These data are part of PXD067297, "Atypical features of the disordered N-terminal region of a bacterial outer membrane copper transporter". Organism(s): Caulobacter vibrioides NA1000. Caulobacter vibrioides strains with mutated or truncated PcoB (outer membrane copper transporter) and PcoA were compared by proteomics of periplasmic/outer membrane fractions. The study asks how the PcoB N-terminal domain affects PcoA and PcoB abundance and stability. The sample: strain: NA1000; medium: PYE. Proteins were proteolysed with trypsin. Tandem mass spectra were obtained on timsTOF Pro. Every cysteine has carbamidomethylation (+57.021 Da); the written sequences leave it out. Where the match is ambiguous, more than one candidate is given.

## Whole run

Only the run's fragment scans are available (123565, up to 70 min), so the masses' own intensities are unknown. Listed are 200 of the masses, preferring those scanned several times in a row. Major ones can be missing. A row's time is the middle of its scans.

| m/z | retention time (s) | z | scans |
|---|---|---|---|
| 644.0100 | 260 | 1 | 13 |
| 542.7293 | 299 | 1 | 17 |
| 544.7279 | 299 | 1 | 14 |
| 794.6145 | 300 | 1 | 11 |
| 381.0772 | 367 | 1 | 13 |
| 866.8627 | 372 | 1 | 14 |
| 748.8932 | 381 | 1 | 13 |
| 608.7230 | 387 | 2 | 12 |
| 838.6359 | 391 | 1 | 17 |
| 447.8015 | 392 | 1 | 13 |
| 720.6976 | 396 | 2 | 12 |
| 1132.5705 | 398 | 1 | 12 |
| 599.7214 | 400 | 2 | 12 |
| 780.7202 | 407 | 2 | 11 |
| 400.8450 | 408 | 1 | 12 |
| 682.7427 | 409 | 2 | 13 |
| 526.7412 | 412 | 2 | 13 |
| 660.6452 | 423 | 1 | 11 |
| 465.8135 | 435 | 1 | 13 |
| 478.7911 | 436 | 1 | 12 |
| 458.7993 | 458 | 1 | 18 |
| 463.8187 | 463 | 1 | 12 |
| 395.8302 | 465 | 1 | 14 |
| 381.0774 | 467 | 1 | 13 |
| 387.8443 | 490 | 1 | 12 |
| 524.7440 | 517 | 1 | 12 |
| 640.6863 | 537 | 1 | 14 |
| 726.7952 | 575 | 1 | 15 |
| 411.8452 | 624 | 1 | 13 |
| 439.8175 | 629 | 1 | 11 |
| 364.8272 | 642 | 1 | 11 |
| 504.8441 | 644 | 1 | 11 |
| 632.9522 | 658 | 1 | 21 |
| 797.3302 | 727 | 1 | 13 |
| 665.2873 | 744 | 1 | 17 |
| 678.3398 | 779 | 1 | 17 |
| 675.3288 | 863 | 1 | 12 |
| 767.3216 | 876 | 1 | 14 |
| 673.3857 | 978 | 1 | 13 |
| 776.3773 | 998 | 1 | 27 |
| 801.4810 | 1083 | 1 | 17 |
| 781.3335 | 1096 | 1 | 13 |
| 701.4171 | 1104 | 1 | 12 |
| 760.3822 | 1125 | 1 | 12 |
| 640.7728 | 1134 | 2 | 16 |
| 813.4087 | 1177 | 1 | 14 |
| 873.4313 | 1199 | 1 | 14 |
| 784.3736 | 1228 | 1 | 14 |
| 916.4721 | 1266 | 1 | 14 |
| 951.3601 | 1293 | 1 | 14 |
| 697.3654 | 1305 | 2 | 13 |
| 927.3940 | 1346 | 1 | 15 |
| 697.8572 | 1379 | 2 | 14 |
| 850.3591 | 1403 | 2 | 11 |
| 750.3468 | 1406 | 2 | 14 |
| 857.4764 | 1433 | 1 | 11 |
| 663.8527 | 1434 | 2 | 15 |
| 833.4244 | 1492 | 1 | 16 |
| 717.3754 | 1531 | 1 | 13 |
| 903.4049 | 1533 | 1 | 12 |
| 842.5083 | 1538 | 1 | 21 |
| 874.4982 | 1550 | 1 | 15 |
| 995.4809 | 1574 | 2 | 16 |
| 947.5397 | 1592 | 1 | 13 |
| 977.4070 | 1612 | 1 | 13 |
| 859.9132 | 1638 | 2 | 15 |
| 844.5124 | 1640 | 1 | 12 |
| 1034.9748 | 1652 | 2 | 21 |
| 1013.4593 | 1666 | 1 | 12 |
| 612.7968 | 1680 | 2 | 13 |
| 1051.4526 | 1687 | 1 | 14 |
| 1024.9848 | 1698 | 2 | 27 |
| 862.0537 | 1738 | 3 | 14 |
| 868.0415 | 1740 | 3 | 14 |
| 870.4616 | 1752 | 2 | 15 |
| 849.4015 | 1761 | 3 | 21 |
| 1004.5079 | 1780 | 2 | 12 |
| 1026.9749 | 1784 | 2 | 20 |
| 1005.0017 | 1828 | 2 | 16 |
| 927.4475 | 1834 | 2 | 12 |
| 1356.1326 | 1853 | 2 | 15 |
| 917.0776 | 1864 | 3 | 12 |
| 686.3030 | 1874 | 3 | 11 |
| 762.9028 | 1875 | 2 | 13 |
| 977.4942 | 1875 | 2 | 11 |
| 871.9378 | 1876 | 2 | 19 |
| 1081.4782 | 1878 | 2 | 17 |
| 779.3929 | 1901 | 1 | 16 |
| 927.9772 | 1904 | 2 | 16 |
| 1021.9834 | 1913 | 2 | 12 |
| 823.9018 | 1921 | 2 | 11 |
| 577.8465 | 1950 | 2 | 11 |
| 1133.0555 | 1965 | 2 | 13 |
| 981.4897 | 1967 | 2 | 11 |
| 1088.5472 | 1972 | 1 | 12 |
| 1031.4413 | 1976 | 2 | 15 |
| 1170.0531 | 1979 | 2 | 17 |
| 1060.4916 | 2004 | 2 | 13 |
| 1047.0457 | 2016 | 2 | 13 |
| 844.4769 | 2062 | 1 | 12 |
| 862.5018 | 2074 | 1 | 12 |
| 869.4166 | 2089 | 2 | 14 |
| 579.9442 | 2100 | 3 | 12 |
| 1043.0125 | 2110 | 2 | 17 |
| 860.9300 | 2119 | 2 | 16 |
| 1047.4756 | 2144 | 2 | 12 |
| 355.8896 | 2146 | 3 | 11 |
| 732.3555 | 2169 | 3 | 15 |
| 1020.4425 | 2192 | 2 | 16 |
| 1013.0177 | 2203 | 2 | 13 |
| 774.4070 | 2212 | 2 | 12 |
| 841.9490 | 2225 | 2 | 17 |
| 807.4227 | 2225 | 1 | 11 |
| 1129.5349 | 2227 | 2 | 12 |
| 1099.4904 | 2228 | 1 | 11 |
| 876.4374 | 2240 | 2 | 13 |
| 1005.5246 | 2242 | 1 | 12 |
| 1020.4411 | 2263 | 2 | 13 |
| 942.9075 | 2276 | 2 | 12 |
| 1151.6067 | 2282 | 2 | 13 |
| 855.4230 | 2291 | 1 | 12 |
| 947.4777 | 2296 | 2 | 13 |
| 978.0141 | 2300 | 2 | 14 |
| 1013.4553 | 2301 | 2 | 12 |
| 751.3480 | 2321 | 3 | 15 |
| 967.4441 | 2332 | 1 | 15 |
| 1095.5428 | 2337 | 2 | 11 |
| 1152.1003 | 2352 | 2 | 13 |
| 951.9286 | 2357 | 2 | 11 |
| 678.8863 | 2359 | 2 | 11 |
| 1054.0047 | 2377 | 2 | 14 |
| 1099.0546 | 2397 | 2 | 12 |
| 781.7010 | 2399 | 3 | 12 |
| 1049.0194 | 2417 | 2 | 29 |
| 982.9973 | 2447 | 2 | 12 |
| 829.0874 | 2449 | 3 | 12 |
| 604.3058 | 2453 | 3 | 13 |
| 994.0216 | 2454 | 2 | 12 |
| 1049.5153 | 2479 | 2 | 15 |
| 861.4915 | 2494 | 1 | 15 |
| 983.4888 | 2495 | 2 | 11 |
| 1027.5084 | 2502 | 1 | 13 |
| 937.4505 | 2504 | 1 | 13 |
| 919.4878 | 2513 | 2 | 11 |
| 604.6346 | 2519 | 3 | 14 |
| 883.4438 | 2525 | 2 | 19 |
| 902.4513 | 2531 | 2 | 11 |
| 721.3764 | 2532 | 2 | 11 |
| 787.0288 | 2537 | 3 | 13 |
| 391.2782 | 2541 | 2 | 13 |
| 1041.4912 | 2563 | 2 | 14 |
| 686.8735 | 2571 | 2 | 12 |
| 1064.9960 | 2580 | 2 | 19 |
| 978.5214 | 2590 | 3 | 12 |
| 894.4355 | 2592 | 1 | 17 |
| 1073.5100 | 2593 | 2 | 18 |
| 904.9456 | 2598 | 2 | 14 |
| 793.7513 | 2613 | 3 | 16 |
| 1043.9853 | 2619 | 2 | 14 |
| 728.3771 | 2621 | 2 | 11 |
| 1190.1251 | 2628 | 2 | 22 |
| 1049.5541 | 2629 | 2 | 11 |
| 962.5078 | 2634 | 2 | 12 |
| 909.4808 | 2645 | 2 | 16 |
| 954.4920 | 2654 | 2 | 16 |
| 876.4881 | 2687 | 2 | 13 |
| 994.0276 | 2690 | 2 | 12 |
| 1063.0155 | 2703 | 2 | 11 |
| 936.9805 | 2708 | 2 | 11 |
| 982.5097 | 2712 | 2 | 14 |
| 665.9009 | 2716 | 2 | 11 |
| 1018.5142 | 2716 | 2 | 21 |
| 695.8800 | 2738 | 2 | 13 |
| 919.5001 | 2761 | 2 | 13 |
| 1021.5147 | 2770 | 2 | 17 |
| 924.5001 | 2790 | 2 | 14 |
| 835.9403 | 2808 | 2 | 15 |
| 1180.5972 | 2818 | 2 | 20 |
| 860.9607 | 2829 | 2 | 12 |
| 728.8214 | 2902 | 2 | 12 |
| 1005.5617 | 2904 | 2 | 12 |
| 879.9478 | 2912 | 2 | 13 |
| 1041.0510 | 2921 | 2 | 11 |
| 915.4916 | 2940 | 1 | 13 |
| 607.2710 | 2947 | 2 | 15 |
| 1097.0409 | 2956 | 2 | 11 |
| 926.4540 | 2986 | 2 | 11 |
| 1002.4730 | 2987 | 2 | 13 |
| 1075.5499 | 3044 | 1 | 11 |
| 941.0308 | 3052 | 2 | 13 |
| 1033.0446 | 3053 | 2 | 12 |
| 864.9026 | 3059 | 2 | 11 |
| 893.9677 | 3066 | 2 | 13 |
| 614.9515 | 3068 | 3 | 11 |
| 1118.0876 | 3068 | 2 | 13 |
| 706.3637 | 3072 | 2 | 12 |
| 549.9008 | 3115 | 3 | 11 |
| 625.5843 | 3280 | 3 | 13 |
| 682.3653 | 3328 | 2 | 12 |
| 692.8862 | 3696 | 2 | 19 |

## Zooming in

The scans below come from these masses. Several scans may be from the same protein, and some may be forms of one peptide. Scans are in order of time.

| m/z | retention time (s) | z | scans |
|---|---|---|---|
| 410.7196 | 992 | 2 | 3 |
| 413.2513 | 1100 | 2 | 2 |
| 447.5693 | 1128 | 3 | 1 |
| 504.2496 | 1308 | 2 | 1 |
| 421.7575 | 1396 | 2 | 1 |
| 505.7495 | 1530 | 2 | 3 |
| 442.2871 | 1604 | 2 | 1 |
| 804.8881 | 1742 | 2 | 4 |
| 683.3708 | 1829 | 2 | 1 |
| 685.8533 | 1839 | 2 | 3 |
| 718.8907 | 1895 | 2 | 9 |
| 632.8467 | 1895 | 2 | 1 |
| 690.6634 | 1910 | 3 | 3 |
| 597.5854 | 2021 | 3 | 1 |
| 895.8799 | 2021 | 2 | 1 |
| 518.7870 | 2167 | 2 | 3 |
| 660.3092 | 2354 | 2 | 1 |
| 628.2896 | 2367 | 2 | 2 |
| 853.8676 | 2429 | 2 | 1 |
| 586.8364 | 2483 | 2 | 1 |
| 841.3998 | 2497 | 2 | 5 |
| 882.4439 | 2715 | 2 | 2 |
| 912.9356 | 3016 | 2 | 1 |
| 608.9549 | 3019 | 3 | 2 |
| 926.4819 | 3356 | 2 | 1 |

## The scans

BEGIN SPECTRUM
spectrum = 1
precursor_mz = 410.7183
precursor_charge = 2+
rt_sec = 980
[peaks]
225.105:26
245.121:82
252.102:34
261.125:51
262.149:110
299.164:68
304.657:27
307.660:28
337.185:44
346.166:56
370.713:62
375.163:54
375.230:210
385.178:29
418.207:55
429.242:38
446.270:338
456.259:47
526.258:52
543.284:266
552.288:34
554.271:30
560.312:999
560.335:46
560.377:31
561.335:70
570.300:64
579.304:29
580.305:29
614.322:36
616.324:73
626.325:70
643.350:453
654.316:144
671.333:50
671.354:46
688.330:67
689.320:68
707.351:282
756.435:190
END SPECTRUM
Call: LM[Oxidation]NAISR (confidence 99%)
Protein: TonB accessory protein exbB (exbB, A0A0H3CAE9)
Peak labels: 245.12 (y2-NH3), 261.13 (b2), 262.15 (y2), 375.16 (b3), 375.23 (y3), 429.24 (y4-NH3), 446.27 (y4), 543.28 (y5-NH3), 560.31 (y5), 643.35 (y6-CH4SO), 707.35 (y6)

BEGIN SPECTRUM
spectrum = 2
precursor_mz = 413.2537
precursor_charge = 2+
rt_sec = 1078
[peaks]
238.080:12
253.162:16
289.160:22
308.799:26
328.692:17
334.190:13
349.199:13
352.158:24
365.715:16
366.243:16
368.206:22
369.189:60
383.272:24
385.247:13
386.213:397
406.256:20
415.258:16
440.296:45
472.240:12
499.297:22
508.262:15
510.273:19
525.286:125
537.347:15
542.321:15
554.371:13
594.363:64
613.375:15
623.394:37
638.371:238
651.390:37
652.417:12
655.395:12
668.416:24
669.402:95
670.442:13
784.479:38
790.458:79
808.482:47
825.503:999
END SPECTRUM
Call: GLLRPGGR (confidence 99%)
Protein: Cysteine synthase (CCNA_01493, A0A0H3C9I7)
Peak labels: 289.16 (y3), 369.19 (y4-NH3), 383.27 (internal LLR), 386.21 (y4), 440.30 (b4), 525.29 (y5-NH3), 537.35 (b5), 594.36 (b6), 623.39 (a7), 638.37 (y6-NH3), 651.39 (b7), 655.40 (y6), 825.50 (precursor)

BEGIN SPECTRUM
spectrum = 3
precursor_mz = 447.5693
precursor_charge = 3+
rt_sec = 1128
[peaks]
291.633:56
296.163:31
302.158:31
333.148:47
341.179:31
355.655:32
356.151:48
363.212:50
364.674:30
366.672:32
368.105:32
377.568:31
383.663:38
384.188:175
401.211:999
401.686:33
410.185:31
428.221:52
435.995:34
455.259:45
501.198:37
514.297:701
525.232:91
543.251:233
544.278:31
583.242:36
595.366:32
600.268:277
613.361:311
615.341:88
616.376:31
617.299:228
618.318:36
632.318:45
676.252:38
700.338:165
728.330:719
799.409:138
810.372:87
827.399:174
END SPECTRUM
Call: VRGDDGQVLPER (confidence 99%)
Protein: Putative acyl-CoA synthetase CCNA_01223 (CCNA_01223, A0A0H3C605)
Peak labels: 291.63 (b6-H2O++), 356.15 (b7-NH3++), 364.67 (b7++), 384.19 (y3-NH3), 401.21 (y3), 428.22 (b4), 514.30 (y4), 525.23 (b5-H2O), 543.25 (b5), 583.24 (b6-NH3), 595.37 (y5-H2O), 600.27 (b6), 613.36 (y5), 700.34 (a7), 728.33 (b7), 810.37 (b8-NH3), 827.40 (b8)

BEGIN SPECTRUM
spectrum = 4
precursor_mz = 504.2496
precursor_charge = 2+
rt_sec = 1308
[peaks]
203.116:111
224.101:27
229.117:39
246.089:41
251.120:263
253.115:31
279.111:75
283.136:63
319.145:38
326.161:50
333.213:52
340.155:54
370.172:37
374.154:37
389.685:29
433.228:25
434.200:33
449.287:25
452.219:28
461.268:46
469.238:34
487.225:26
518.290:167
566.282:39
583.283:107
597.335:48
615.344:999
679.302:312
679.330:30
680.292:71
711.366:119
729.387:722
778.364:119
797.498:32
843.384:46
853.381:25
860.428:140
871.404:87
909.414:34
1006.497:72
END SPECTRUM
Call: FMNPGQSVK (confidence 99%)
Protein: Cysteine synthase (CCNA_01493, A0A0H3C9I7)
Peak labels: 246.09 (internal MN), 251.12 (a2), 333.21 (y3), 370.17 (internal PGQS), 461.27 (y4), 469.24 (internal PGQSV), 518.29 (y5), 597.34 (y6-H2O), 615.34 (y6), 729.39 (y7), 843.38 (b8-H2O), 860.43 (y8)

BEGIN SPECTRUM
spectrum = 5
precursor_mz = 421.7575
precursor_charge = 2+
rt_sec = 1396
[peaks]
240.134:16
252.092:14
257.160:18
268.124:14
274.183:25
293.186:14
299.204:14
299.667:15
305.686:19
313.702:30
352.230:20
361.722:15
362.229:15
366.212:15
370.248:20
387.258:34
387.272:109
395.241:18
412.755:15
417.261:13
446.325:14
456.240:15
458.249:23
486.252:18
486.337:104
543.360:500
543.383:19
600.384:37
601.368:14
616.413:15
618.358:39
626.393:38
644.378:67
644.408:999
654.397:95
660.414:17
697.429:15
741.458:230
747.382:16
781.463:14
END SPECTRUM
Call: TPTGVLVR (confidence 99%)
Protein: Putative acyl-CoA synthetase CCNA_01223 (CCNA_01223, A0A0H3C605)
Peak labels: 257.16 (y2-NH3), 274.18 (y2), 313.70 (y6-H2O++), 362.23 (y7-H2O++), 370.25 (y3-NH3), 387.27 (y3), 412.76 (precursor-H2O++), 456.24 (b5), 486.34 (y4), 543.36 (y5), 626.39 (y6-H2O), 644.41 (y6), 741.46 (y7)

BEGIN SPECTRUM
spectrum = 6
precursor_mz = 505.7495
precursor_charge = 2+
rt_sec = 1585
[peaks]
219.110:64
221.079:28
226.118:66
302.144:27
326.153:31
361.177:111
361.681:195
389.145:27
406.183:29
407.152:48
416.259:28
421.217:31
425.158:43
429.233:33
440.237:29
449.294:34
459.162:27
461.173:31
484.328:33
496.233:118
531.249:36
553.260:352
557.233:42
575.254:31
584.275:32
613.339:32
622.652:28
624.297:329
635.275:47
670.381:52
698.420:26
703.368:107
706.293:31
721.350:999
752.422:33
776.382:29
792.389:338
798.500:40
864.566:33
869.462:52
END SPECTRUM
Call: AFAPAGFSDK (confidence 99%)
Protein: Putative acyl-CoA synthetase CCNA_01223 (CCNA_01223, A0A0H3C605)
Peak labels: 219.11 (b2), 226.12 (internal PAG), 361.18 (y7++), 407.15 (internal GFSD), 440.24 (b5-H2O), 496.23 (y4), 553.26 (y5), 624.30 (y6), 721.35 (y7), 792.39 (y8)

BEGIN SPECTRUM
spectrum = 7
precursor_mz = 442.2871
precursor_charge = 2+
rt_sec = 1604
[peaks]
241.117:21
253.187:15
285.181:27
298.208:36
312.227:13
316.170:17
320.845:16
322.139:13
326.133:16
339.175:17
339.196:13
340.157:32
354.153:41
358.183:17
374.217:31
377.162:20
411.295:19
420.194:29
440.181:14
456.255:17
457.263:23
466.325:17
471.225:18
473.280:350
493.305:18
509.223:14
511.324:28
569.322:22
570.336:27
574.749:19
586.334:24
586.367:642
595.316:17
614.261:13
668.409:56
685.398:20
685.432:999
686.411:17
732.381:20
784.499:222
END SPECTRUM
Call: VVVLVQAR (confidence 99%)
Protein: Putative acyl-CoA synthetase CCNA_01223 (CCNA_01223, A0A0H3C605)
Peak labels: 298.21 (b3), 312.23 (internal VVL), 374.22 (y3), 411.30 (b4), 456.26 (y4-NH3), 473.28 (y4), 586.37 (y5), 668.41 (y6-NH3), 685.43 (y6), 784.50 (y7)

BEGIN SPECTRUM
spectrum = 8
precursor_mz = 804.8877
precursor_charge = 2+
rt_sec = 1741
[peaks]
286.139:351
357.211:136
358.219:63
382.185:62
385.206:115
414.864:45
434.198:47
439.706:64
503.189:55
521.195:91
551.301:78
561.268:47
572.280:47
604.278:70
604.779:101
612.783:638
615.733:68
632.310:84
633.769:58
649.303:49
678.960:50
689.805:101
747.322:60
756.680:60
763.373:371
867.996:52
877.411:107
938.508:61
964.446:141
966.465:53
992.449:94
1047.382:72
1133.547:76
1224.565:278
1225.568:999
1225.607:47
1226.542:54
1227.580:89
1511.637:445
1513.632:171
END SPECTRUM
Call: VDAVPYSNPDNYVR (confidence 90%)
Protein: Cysteine synthase (CCNA_01493, A0A0H3C9I7)
Peak labels: 286.14 (b3), 357.21 (a4), 385.21 (b4), 551.30 (y4), 604.28 (y10-NH3++), 604.78 (y10-NH3++ iso1), 612.78 (y10++), 763.37 (y6), 877.41 (y7), 964.45 (y8), 1224.57 (y10)

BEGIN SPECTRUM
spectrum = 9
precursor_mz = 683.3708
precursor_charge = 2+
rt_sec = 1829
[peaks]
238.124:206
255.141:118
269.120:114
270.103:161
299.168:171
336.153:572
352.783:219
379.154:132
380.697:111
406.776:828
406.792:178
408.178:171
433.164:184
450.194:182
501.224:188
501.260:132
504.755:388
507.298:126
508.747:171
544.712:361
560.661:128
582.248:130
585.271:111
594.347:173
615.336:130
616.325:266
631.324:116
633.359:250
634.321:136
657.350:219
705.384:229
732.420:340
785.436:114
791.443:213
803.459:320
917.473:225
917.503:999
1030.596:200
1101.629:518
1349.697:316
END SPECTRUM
Call: TYAINAVQSSLAK (confidence 99%)
Protein: TonB accessory protein exbB (exbB, A0A0H3CAE9)
Peak labels: 336.15 (b3), 615.34 (y6-H2O), 616.33 (y6-NH3), 633.36 (y6), 634.32 (b6), 732.42 (y7), 803.46 (y8), 917.50 (y9), 1030.60 (y10), 1101.63 (y11)

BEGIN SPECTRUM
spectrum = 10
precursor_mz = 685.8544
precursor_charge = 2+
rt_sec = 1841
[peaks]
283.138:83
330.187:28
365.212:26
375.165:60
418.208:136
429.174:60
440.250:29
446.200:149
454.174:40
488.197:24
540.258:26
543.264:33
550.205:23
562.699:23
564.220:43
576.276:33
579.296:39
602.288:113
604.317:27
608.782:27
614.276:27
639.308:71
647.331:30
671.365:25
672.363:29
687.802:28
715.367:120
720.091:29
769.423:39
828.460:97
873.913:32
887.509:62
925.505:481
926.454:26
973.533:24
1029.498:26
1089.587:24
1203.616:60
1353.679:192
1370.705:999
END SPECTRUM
Call: PANYPILSDAPGR (confidence 90%)
Protein: Metallophosphatase domain protein (CCNA_03353, A0A0H3CEN8)
Peak labels: 283.14 (b3), 375.17 (internal NYP), 418.21 (a4), 429.17 (b4-NH3), 446.20 (b4), 543.26 (b5), 602.29 (y6), 639.31 (b6-NH3), 715.37 (y7), 769.42 (b7), 828.46 (y8), 925.51 (y9), 1370.71 (precursor)

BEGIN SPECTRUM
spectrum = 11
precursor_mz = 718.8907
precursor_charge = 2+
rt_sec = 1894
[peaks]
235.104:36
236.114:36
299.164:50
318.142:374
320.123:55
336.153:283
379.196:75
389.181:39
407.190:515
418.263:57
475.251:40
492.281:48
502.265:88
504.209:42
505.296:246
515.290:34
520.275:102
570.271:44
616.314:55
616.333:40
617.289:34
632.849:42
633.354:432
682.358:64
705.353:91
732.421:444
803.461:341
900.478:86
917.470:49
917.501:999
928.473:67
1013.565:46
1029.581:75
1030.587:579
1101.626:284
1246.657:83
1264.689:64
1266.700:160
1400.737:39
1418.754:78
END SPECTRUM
Compared with scan 9, the neutral mass is about 71.04 Da heavier. Shared peaks include that scan's y6, y7, y8, y9, y10 and y11. Shifted by that mass: that scan's b3 to 407.19 (b4 here), b6 to 705.35 (b7 here).
Call: ATYAINAVQSSLAK (confidence 99%)
Protein: TonB accessory protein exbB (exbB, A0A0H3CAE9)
Peak labels: 318.14 (b3-H2O), 336.15 (b3), 379.20 (a4), 389.18 (b4-H2O), 407.19 (b4), 418.26 (y4), 492.28 (a5), 502.27 (b5-H2O), 505.30 (y5), 520.28 (b5), 616.31 (b6-H2O), 616.33 (y6-NH3), 617.29 (b6-NH3), 632.85 (y12++), 633.35 (y6), 705.35 (b7), 732.42 (y7), 803.46 (y8), 900.48 (y9-NH3), 917.50 (y9), 1013.57 (y10-NH3), 1030.59 (y10), 1101.63 (y11), 1264.69 (y12)

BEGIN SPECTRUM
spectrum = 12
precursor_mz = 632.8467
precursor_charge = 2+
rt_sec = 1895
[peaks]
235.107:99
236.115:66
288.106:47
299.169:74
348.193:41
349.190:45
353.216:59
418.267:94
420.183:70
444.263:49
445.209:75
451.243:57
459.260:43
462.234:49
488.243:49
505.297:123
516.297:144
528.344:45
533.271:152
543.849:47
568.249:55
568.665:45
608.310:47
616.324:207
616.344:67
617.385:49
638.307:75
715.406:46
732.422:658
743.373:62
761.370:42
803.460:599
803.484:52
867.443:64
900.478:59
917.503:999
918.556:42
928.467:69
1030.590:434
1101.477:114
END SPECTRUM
Relative to scan 9, this peptide measures about 101.05 Da lighter. Shared peaks include that scan's y7, y8, y9 and y10. Shifted by that mass: scan 9's b3 to 235.11 (b2 here), b6 to 533.27 (b5 here).
Call: YAINAVQSSLAK (confidence 99%)
Protein: TonB accessory protein exbB (exbB, A0A0H3CAE9)
Peak labels: 235.11 (b2), 299.17 (internal AIN), 348.19 (b3), 418.27 (y4), 445.21 (b4-NH3), 459.26 (y9++), 462.23 (b4), 505.30 (y5), 533.27 (b5), 616.32 (y6-NH3), 715.41 (y7-NH3), 732.42 (y7), 743.37 (b7-NH3), 803.46 (y8), 900.48 (y9-NH3), 917.50 (y9), 1030.59 (y10)

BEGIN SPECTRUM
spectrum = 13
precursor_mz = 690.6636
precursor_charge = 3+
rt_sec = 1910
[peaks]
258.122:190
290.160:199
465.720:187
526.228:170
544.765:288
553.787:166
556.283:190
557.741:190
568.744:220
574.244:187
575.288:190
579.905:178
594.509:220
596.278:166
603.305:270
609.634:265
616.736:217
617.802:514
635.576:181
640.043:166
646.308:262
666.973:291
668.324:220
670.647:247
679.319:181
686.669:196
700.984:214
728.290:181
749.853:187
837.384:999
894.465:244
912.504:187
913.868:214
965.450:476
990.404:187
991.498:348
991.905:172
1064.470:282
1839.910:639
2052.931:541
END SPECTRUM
Call: TEPHGVIWANQFDNTANR (confidence 90%)
Protein: Cysteine synthase (CCNA_01493, A0A0H3C9I7)
Peak labels: 544.77 (b10-NH3++), 575.29 (y5), 837.38 (y7), 965.45 (y8), 991.50 (b9)

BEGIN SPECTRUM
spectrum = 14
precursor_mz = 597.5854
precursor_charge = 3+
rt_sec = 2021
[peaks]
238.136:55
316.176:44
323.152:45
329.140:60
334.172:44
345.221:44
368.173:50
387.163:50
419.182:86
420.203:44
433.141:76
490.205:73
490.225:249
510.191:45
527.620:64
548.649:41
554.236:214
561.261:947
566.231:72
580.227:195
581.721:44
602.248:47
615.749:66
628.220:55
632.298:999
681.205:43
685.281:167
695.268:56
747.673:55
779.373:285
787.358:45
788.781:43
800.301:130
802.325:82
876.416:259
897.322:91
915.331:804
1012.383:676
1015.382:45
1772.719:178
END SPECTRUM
Call: VHMDAMDDPFAAADRE (confidence 99%)
Protein: Metallophosphatase domain protein (CCNA_03353, A0A0H3CEN8)
Peak labels: 368.17 (b3), 419.18 (y3), 433.14 (internal DAMD), 490.23 (y4), 554.24 (b5), 561.26 (y5), 580.23 (b10++), 615.75 (b11++), 632.30 (y6), 685.28 (b6), 779.37 (y7), 800.30 (b7), 876.42 (y8), 897.32 (b8-H2O), 915.33 (b8), 1012.38 (b9)

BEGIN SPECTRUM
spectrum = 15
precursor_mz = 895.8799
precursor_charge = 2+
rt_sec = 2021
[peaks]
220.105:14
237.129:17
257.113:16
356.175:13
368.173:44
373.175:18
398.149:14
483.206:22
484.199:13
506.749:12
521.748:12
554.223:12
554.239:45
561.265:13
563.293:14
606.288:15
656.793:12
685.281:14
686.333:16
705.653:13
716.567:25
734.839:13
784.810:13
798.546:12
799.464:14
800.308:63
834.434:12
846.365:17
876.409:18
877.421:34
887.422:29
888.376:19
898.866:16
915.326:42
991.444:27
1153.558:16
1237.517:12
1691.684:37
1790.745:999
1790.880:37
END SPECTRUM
Same neutral mass as scan 14, at another charge and at about the same time. Shared peaks include scan 14's b3, b5, b6, b7, b8, y5 and y8.
Call: VHMDAMDDPFAAADRE (confidence 99%)
Protein: Metallophosphatase domain protein (CCNA_03353, A0A0H3CEN8)
Peak labels: 368.17 (b3), 483.21 (b4), 554.24 (b5), 561.27 (y5), 685.28 (b6), 800.31 (b7), 876.41 (y8), 915.33 (b8), 991.44 (y9), 1237.52 (y11), 1691.68 (y15), 1790.75 (precursor)

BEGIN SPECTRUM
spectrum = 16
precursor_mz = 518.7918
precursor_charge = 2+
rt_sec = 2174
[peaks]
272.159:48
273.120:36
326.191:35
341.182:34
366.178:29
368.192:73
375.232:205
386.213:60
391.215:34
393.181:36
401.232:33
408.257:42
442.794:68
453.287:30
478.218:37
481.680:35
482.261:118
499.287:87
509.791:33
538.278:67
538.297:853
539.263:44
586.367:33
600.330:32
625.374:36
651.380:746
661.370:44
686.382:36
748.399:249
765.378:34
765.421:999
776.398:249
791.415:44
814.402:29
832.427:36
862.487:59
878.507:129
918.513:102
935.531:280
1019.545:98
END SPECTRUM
Call: TGINLYSLR (confidence 99%)
Protein: Putative acyl-CoA synthetase CCNA_01223 (CCNA_01223, A0A0H3C605)
Peak labels: 272.16 (b3), 326.19 (y5++), 368.19 (b4-H2O), 375.23 (y3), 482.26 (b5-NH3), 499.29 (b5), 509.79 (precursor-H2O++), 538.30 (y4), 651.38 (y5), 748.40 (y6-NH3), 765.42 (y6), 878.51 (y7), 918.51 (y8-NH3), 935.53 (y8)

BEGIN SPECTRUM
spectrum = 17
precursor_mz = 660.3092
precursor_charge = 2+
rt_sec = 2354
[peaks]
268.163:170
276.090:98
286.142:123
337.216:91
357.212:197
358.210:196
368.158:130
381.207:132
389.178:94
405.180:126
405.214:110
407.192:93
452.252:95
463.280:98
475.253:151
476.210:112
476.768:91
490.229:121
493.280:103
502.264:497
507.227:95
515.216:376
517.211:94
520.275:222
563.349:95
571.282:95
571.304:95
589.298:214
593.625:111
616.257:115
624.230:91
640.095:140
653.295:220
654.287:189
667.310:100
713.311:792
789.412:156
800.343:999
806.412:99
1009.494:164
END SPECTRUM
Call: ATIAYSPTFGYE (confidence 99%)
Protein: Putative acyl-CoA synthetase CCNA_01223 (CCNA_01223, A0A0H3C605)
Peak labels: 268.16 (b3-H2O), 357.21 (b4), 368.16 (internal FGY), 502.26 (b5-H2O), 515.22 (y4), 520.28 (b5), 589.30 (b6-H2O), 616.26 (y5), 713.31 (y6), 800.34 (y7), 1009.49 (b10)

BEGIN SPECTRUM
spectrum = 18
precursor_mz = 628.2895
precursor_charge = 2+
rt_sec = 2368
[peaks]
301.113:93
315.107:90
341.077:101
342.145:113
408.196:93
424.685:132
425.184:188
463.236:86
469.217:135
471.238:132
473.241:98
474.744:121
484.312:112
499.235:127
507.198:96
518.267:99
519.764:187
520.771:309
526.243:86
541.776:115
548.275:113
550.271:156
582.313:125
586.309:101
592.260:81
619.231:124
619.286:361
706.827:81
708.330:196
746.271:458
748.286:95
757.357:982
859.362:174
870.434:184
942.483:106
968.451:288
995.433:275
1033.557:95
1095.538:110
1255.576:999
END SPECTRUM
Call: CGPALPDHFLE (confidence 99%)
Protein: Putative acyl-CoA synthetase CCNA_01223 (CCNA_01223, A0A0H3C605)
Peak labels: 315.11 (b3), 424.69 (b8++), 471.24 (y8++), 499.24 (b5), 519.76 (y9++), 548.28 (y10++), 619.29 (precursor-H2O++), 757.36 (y6), 870.43 (y7), 995.43 (b9), 1095.54 (y10), 1255.58 (precursor)

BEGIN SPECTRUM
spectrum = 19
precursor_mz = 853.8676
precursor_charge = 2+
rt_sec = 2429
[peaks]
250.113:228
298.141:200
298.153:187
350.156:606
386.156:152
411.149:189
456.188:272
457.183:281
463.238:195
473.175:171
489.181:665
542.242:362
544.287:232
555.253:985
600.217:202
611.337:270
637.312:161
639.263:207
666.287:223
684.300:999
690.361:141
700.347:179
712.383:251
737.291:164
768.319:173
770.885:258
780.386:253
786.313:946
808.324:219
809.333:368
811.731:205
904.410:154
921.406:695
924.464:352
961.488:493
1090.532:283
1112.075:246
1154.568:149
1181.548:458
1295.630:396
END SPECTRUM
Call: SGDVCAFAIPAEPEDE (confidence 80%)
Protein: Putative acyl-CoA synthetase CCNA_01223 (CCNA_01223, A0A0H3C605), if the peptide is right
Peak labels: 298.14 (internal PAE), 489.18 (y4), 600.22 (y5-H2O), 639.26 (internal PAEPED), 737.29 (b7), 786.31 (y7), 808.32 (b8), 921.41 (b9)

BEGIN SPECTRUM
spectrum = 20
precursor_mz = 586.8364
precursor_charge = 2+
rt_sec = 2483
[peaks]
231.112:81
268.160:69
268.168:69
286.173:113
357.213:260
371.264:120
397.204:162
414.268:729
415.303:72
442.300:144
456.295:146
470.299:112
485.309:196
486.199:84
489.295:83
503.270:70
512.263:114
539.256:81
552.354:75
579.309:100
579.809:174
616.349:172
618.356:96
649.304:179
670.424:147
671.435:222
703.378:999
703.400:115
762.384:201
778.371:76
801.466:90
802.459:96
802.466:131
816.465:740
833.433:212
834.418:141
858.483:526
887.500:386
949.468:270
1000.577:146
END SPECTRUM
Call: ATLALSMAPLGK (confidence 99%)
Protein: Putative acyl-CoA synthetase CCNA_01223 (CCNA_01223, A0A0H3C605)
Peak labels: 268.17 (b3-H2O), 286.17 (b3), 357.21 (b4), 414.27 (y4), 442.30 (a5), 470.30 (b5), 485.31 (y5), 616.35 (y6), 703.38 (y7), 816.47 (y8), 887.50 (y9), 1000.58 (y10)

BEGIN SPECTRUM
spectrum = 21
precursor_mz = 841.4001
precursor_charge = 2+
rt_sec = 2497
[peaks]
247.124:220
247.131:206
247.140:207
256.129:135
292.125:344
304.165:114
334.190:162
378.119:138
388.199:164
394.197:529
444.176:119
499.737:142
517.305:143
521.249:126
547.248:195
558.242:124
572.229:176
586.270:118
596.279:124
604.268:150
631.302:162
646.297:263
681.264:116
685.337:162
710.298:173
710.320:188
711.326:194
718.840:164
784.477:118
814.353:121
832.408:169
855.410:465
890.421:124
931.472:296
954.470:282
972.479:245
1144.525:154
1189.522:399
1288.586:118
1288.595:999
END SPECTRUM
Call: YQPASGPATVCGVFVE (confidence 90%)
Protein: Metallophosphatase domain protein (CCNA_03353, A0A0H3CEN8)
Peak labels: 247.13 (y2), 256.13 (internal PAS), 292.13 (b2), 304.17 (internal GVF), 394.20 (y3), 547.25 (b5), 586.27 (b6-H2O), 604.27 (b6), 710.32 (y6), 832.41 (precursor-H2O++), 855.41 (b9-H2O), 954.47 (b10-H2O), 972.48 (b10), 1189.52 (b12), 1288.60 (b13)

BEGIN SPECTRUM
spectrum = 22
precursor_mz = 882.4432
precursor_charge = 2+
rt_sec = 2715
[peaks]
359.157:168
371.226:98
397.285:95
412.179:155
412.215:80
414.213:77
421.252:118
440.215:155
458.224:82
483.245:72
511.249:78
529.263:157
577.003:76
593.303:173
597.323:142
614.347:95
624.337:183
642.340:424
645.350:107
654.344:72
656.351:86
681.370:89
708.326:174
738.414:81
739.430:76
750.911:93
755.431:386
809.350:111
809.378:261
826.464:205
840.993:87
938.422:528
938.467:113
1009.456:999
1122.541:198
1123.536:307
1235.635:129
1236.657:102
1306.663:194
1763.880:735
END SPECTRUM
Call: VGDSVALLAETDGDFVR (confidence 99%)
Protein: Putative acyl-CoA synthetase CCNA_01223 (CCNA_01223, A0A0H3C605)
Peak labels: 359.16 (b4), 371.23 (internal SVAL), 421.25 (y3), 440.22 (b5-H2O), 458.22 (b5), 511.25 (b6-H2O), 529.26 (b6), 593.30 (y5), 614.35 (a7), 624.34 (b7-H2O), 642.34 (b7), 708.33 (y6), 755.43 (b8), 809.38 (y7), 826.46 (b9), 938.42 (y8), 1009.46 (y9), 1122.54 (y10), 1235.64 (y11), 1306.66 (y12), 1763.88 (precursor)

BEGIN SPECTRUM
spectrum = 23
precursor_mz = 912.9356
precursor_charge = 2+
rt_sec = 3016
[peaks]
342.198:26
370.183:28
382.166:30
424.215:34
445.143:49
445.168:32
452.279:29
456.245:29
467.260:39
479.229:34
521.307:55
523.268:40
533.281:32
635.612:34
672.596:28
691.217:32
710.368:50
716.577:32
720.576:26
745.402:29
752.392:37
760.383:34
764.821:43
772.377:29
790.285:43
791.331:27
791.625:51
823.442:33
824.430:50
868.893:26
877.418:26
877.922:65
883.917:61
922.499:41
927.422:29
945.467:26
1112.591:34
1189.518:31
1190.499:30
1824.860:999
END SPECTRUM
Call: APLGQVADAVIVDMHCE (confidence 90%)
Protein: Metallophosphatase domain protein (CCNA_03353, A0A0H3CEN8)
Peak labels: 445.14 (y3), 467.26 (b5), 691.22 (y5), 752.39 (b8), 790.29 (y6), 868.89 (y16-NH3++), 877.42 (y16++), 922.50 (b10), 1824.86 (precursor)

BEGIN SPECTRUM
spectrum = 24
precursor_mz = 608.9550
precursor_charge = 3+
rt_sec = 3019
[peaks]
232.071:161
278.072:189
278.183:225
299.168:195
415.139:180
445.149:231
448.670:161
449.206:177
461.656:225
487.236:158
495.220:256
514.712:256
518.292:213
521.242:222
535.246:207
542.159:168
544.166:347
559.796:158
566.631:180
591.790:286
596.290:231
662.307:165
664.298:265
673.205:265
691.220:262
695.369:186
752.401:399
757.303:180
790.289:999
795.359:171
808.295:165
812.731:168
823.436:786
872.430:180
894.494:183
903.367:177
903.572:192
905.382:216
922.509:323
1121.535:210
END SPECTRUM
The same neutral mass as scan 23, in a different charge state and at about the same time. Shared peaks include that scan's b8, b10, y3, y5 and y6.
Call: APLGQVADAVIVDMHCE (confidence 90%)
Protein: Metallophosphatase domain protein (CCNA_03353, A0A0H3CEN8)
Peak labels: 445.15 (y3), 544.17 (internal DMHC), 673.21 (y5-H2O), 691.22 (y5), 752.40 (b8), 790.29 (y6), 823.44 (b9), 903.37 (y7), 922.51 (b10)

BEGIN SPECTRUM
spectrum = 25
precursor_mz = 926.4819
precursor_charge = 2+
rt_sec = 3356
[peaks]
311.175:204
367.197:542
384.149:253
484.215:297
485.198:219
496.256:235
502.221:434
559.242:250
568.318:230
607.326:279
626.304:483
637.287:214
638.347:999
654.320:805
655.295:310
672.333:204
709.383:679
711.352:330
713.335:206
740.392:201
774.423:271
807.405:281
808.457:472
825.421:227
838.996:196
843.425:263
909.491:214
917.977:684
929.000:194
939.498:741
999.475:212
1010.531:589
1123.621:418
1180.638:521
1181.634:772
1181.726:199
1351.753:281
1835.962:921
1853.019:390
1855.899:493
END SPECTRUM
Call: GTAGNTGIGLAMVASALGYK (confidence 99%)
Protein: Cysteine synthase (CCNA_01493, A0A0H3C9I7)
Peak labels: 367.20 (y3), 384.15 (b5-NH3), 484.22 (b6-H2O), 485.20 (b6-NH3), 502.22 (b6), 559.24 (b7), 638.35 (y6), 654.32 (b8-H2O), 655.30 (b8-NH3), 672.33 (b8), 709.38 (y7), 711.35 (b9-H2O), 774.42 (y16-H2O++), 808.46 (y8), 825.42 (b10-NH3), 917.98 (precursor-NH3++), 939.50 (y9), 1010.53 (y10), 1123.62 (y11), 1180.64 (y12)

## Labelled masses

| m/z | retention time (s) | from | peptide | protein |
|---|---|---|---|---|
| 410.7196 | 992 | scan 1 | LM[Oxidation]NAISR | exbB |
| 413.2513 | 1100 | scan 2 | GLLRPGGR | Cysteine synthase (A0A0H3C9I7) |
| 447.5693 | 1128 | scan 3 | VRGDDGQVLPER | CCNA_01223 |
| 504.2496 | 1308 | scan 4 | FMNPGQSVK | Cysteine synthase (A0A0H3C9I7) |
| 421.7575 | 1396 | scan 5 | TPTGVLVR | CCNA_01223 |
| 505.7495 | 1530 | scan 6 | AFAPAGFSDK | CCNA_01223 |
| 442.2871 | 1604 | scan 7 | VVVLVQAR | CCNA_01223 |
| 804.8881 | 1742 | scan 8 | VDAVPYSNPDNYVR | Cysteine synthase (A0A0H3C9I7) |
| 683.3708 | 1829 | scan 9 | TYAINAVQSSLAK | exbB |
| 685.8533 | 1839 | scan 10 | PANYPILSDAPGR | Metallophosphatase domain protein (A0A0H3CEN8) |
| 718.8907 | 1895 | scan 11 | ATYAINAVQSSLAK | exbB |
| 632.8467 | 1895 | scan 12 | YAINAVQSSLAK | exbB |
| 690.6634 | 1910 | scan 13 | TEPHGVIWANQFDNTANR | Cysteine synthase (A0A0H3C9I7) |
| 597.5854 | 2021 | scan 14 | VHMDAMDDPFAAADRE | Metallophosphatase domain protein (A0A0H3CEN8) |
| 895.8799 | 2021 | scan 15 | VHMDAMDDPFAAADRE | Metallophosphatase domain protein (A0A0H3CEN8) |
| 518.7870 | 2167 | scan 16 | TGINLYSLR | CCNA_01223 |
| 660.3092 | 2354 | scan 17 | ATIAYSPTFGYE | CCNA_01223 |
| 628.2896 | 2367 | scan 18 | CGPALPDHFLE | CCNA_01223 |
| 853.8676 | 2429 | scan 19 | SGDVCAFAIPAEPEDE (uncertain) | CCNA_01223, if the peptide is right |
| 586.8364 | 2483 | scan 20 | ATLALSMAPLGK | CCNA_01223 |
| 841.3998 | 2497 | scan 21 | YQPASGPATVCGVFVE | Metallophosphatase domain protein (A0A0H3CEN8) |
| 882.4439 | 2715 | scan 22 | VGDSVALLAETDGDFVR | CCNA_01223 |
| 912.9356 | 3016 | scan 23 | APLGQVADAVIVDMHCE | Metallophosphatase domain protein (A0A0H3CEN8) |
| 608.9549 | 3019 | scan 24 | APLGQVADAVIVDMHCE | Metallophosphatase domain protein (A0A0H3CEN8) |
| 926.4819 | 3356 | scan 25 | GTAGNTGIGLAMVASALGYK | Cysteine synthase (A0A0H3C9I7) |

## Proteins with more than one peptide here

- Scans 1, 9, 11 and 12: 4 peptides of TonB accessory protein exbB (exbB, A0A0H3CAE9). These scans cover residues 185-198 and 290-296 of its 302 residues.
- Scans 2, 4, 8, 13 and 25: 5 peptides of Cysteine synthase (CCNA_01493, A0A0H3C9I7). These scans cover residues 36-44, 59-66, 70-89, 116-129 and 141-158 of its 332 residues.
- Scans 3, 5, 6, 7, 16, 17, 18, 20 and 22: 9 peptides of Putative acyl-CoA synthetase CCNA_01223 (CCNA_01223, A0A0H3C605). These scans cover residues 36-44, 74-90, 189-196, 270-281, 321-330, 341-352, 386-408 and 505-512 of its 572 residues. Scan 19 may belong here too.
- Scans 10, 14, 15, 21, 23 and 24: 4 peptides of Metallophosphatase domain protein (CCNA_03353, A0A0H3CEN8). These scans cover residues 92-104, 126-141, 145-161 and 235-250 of its 277 residues.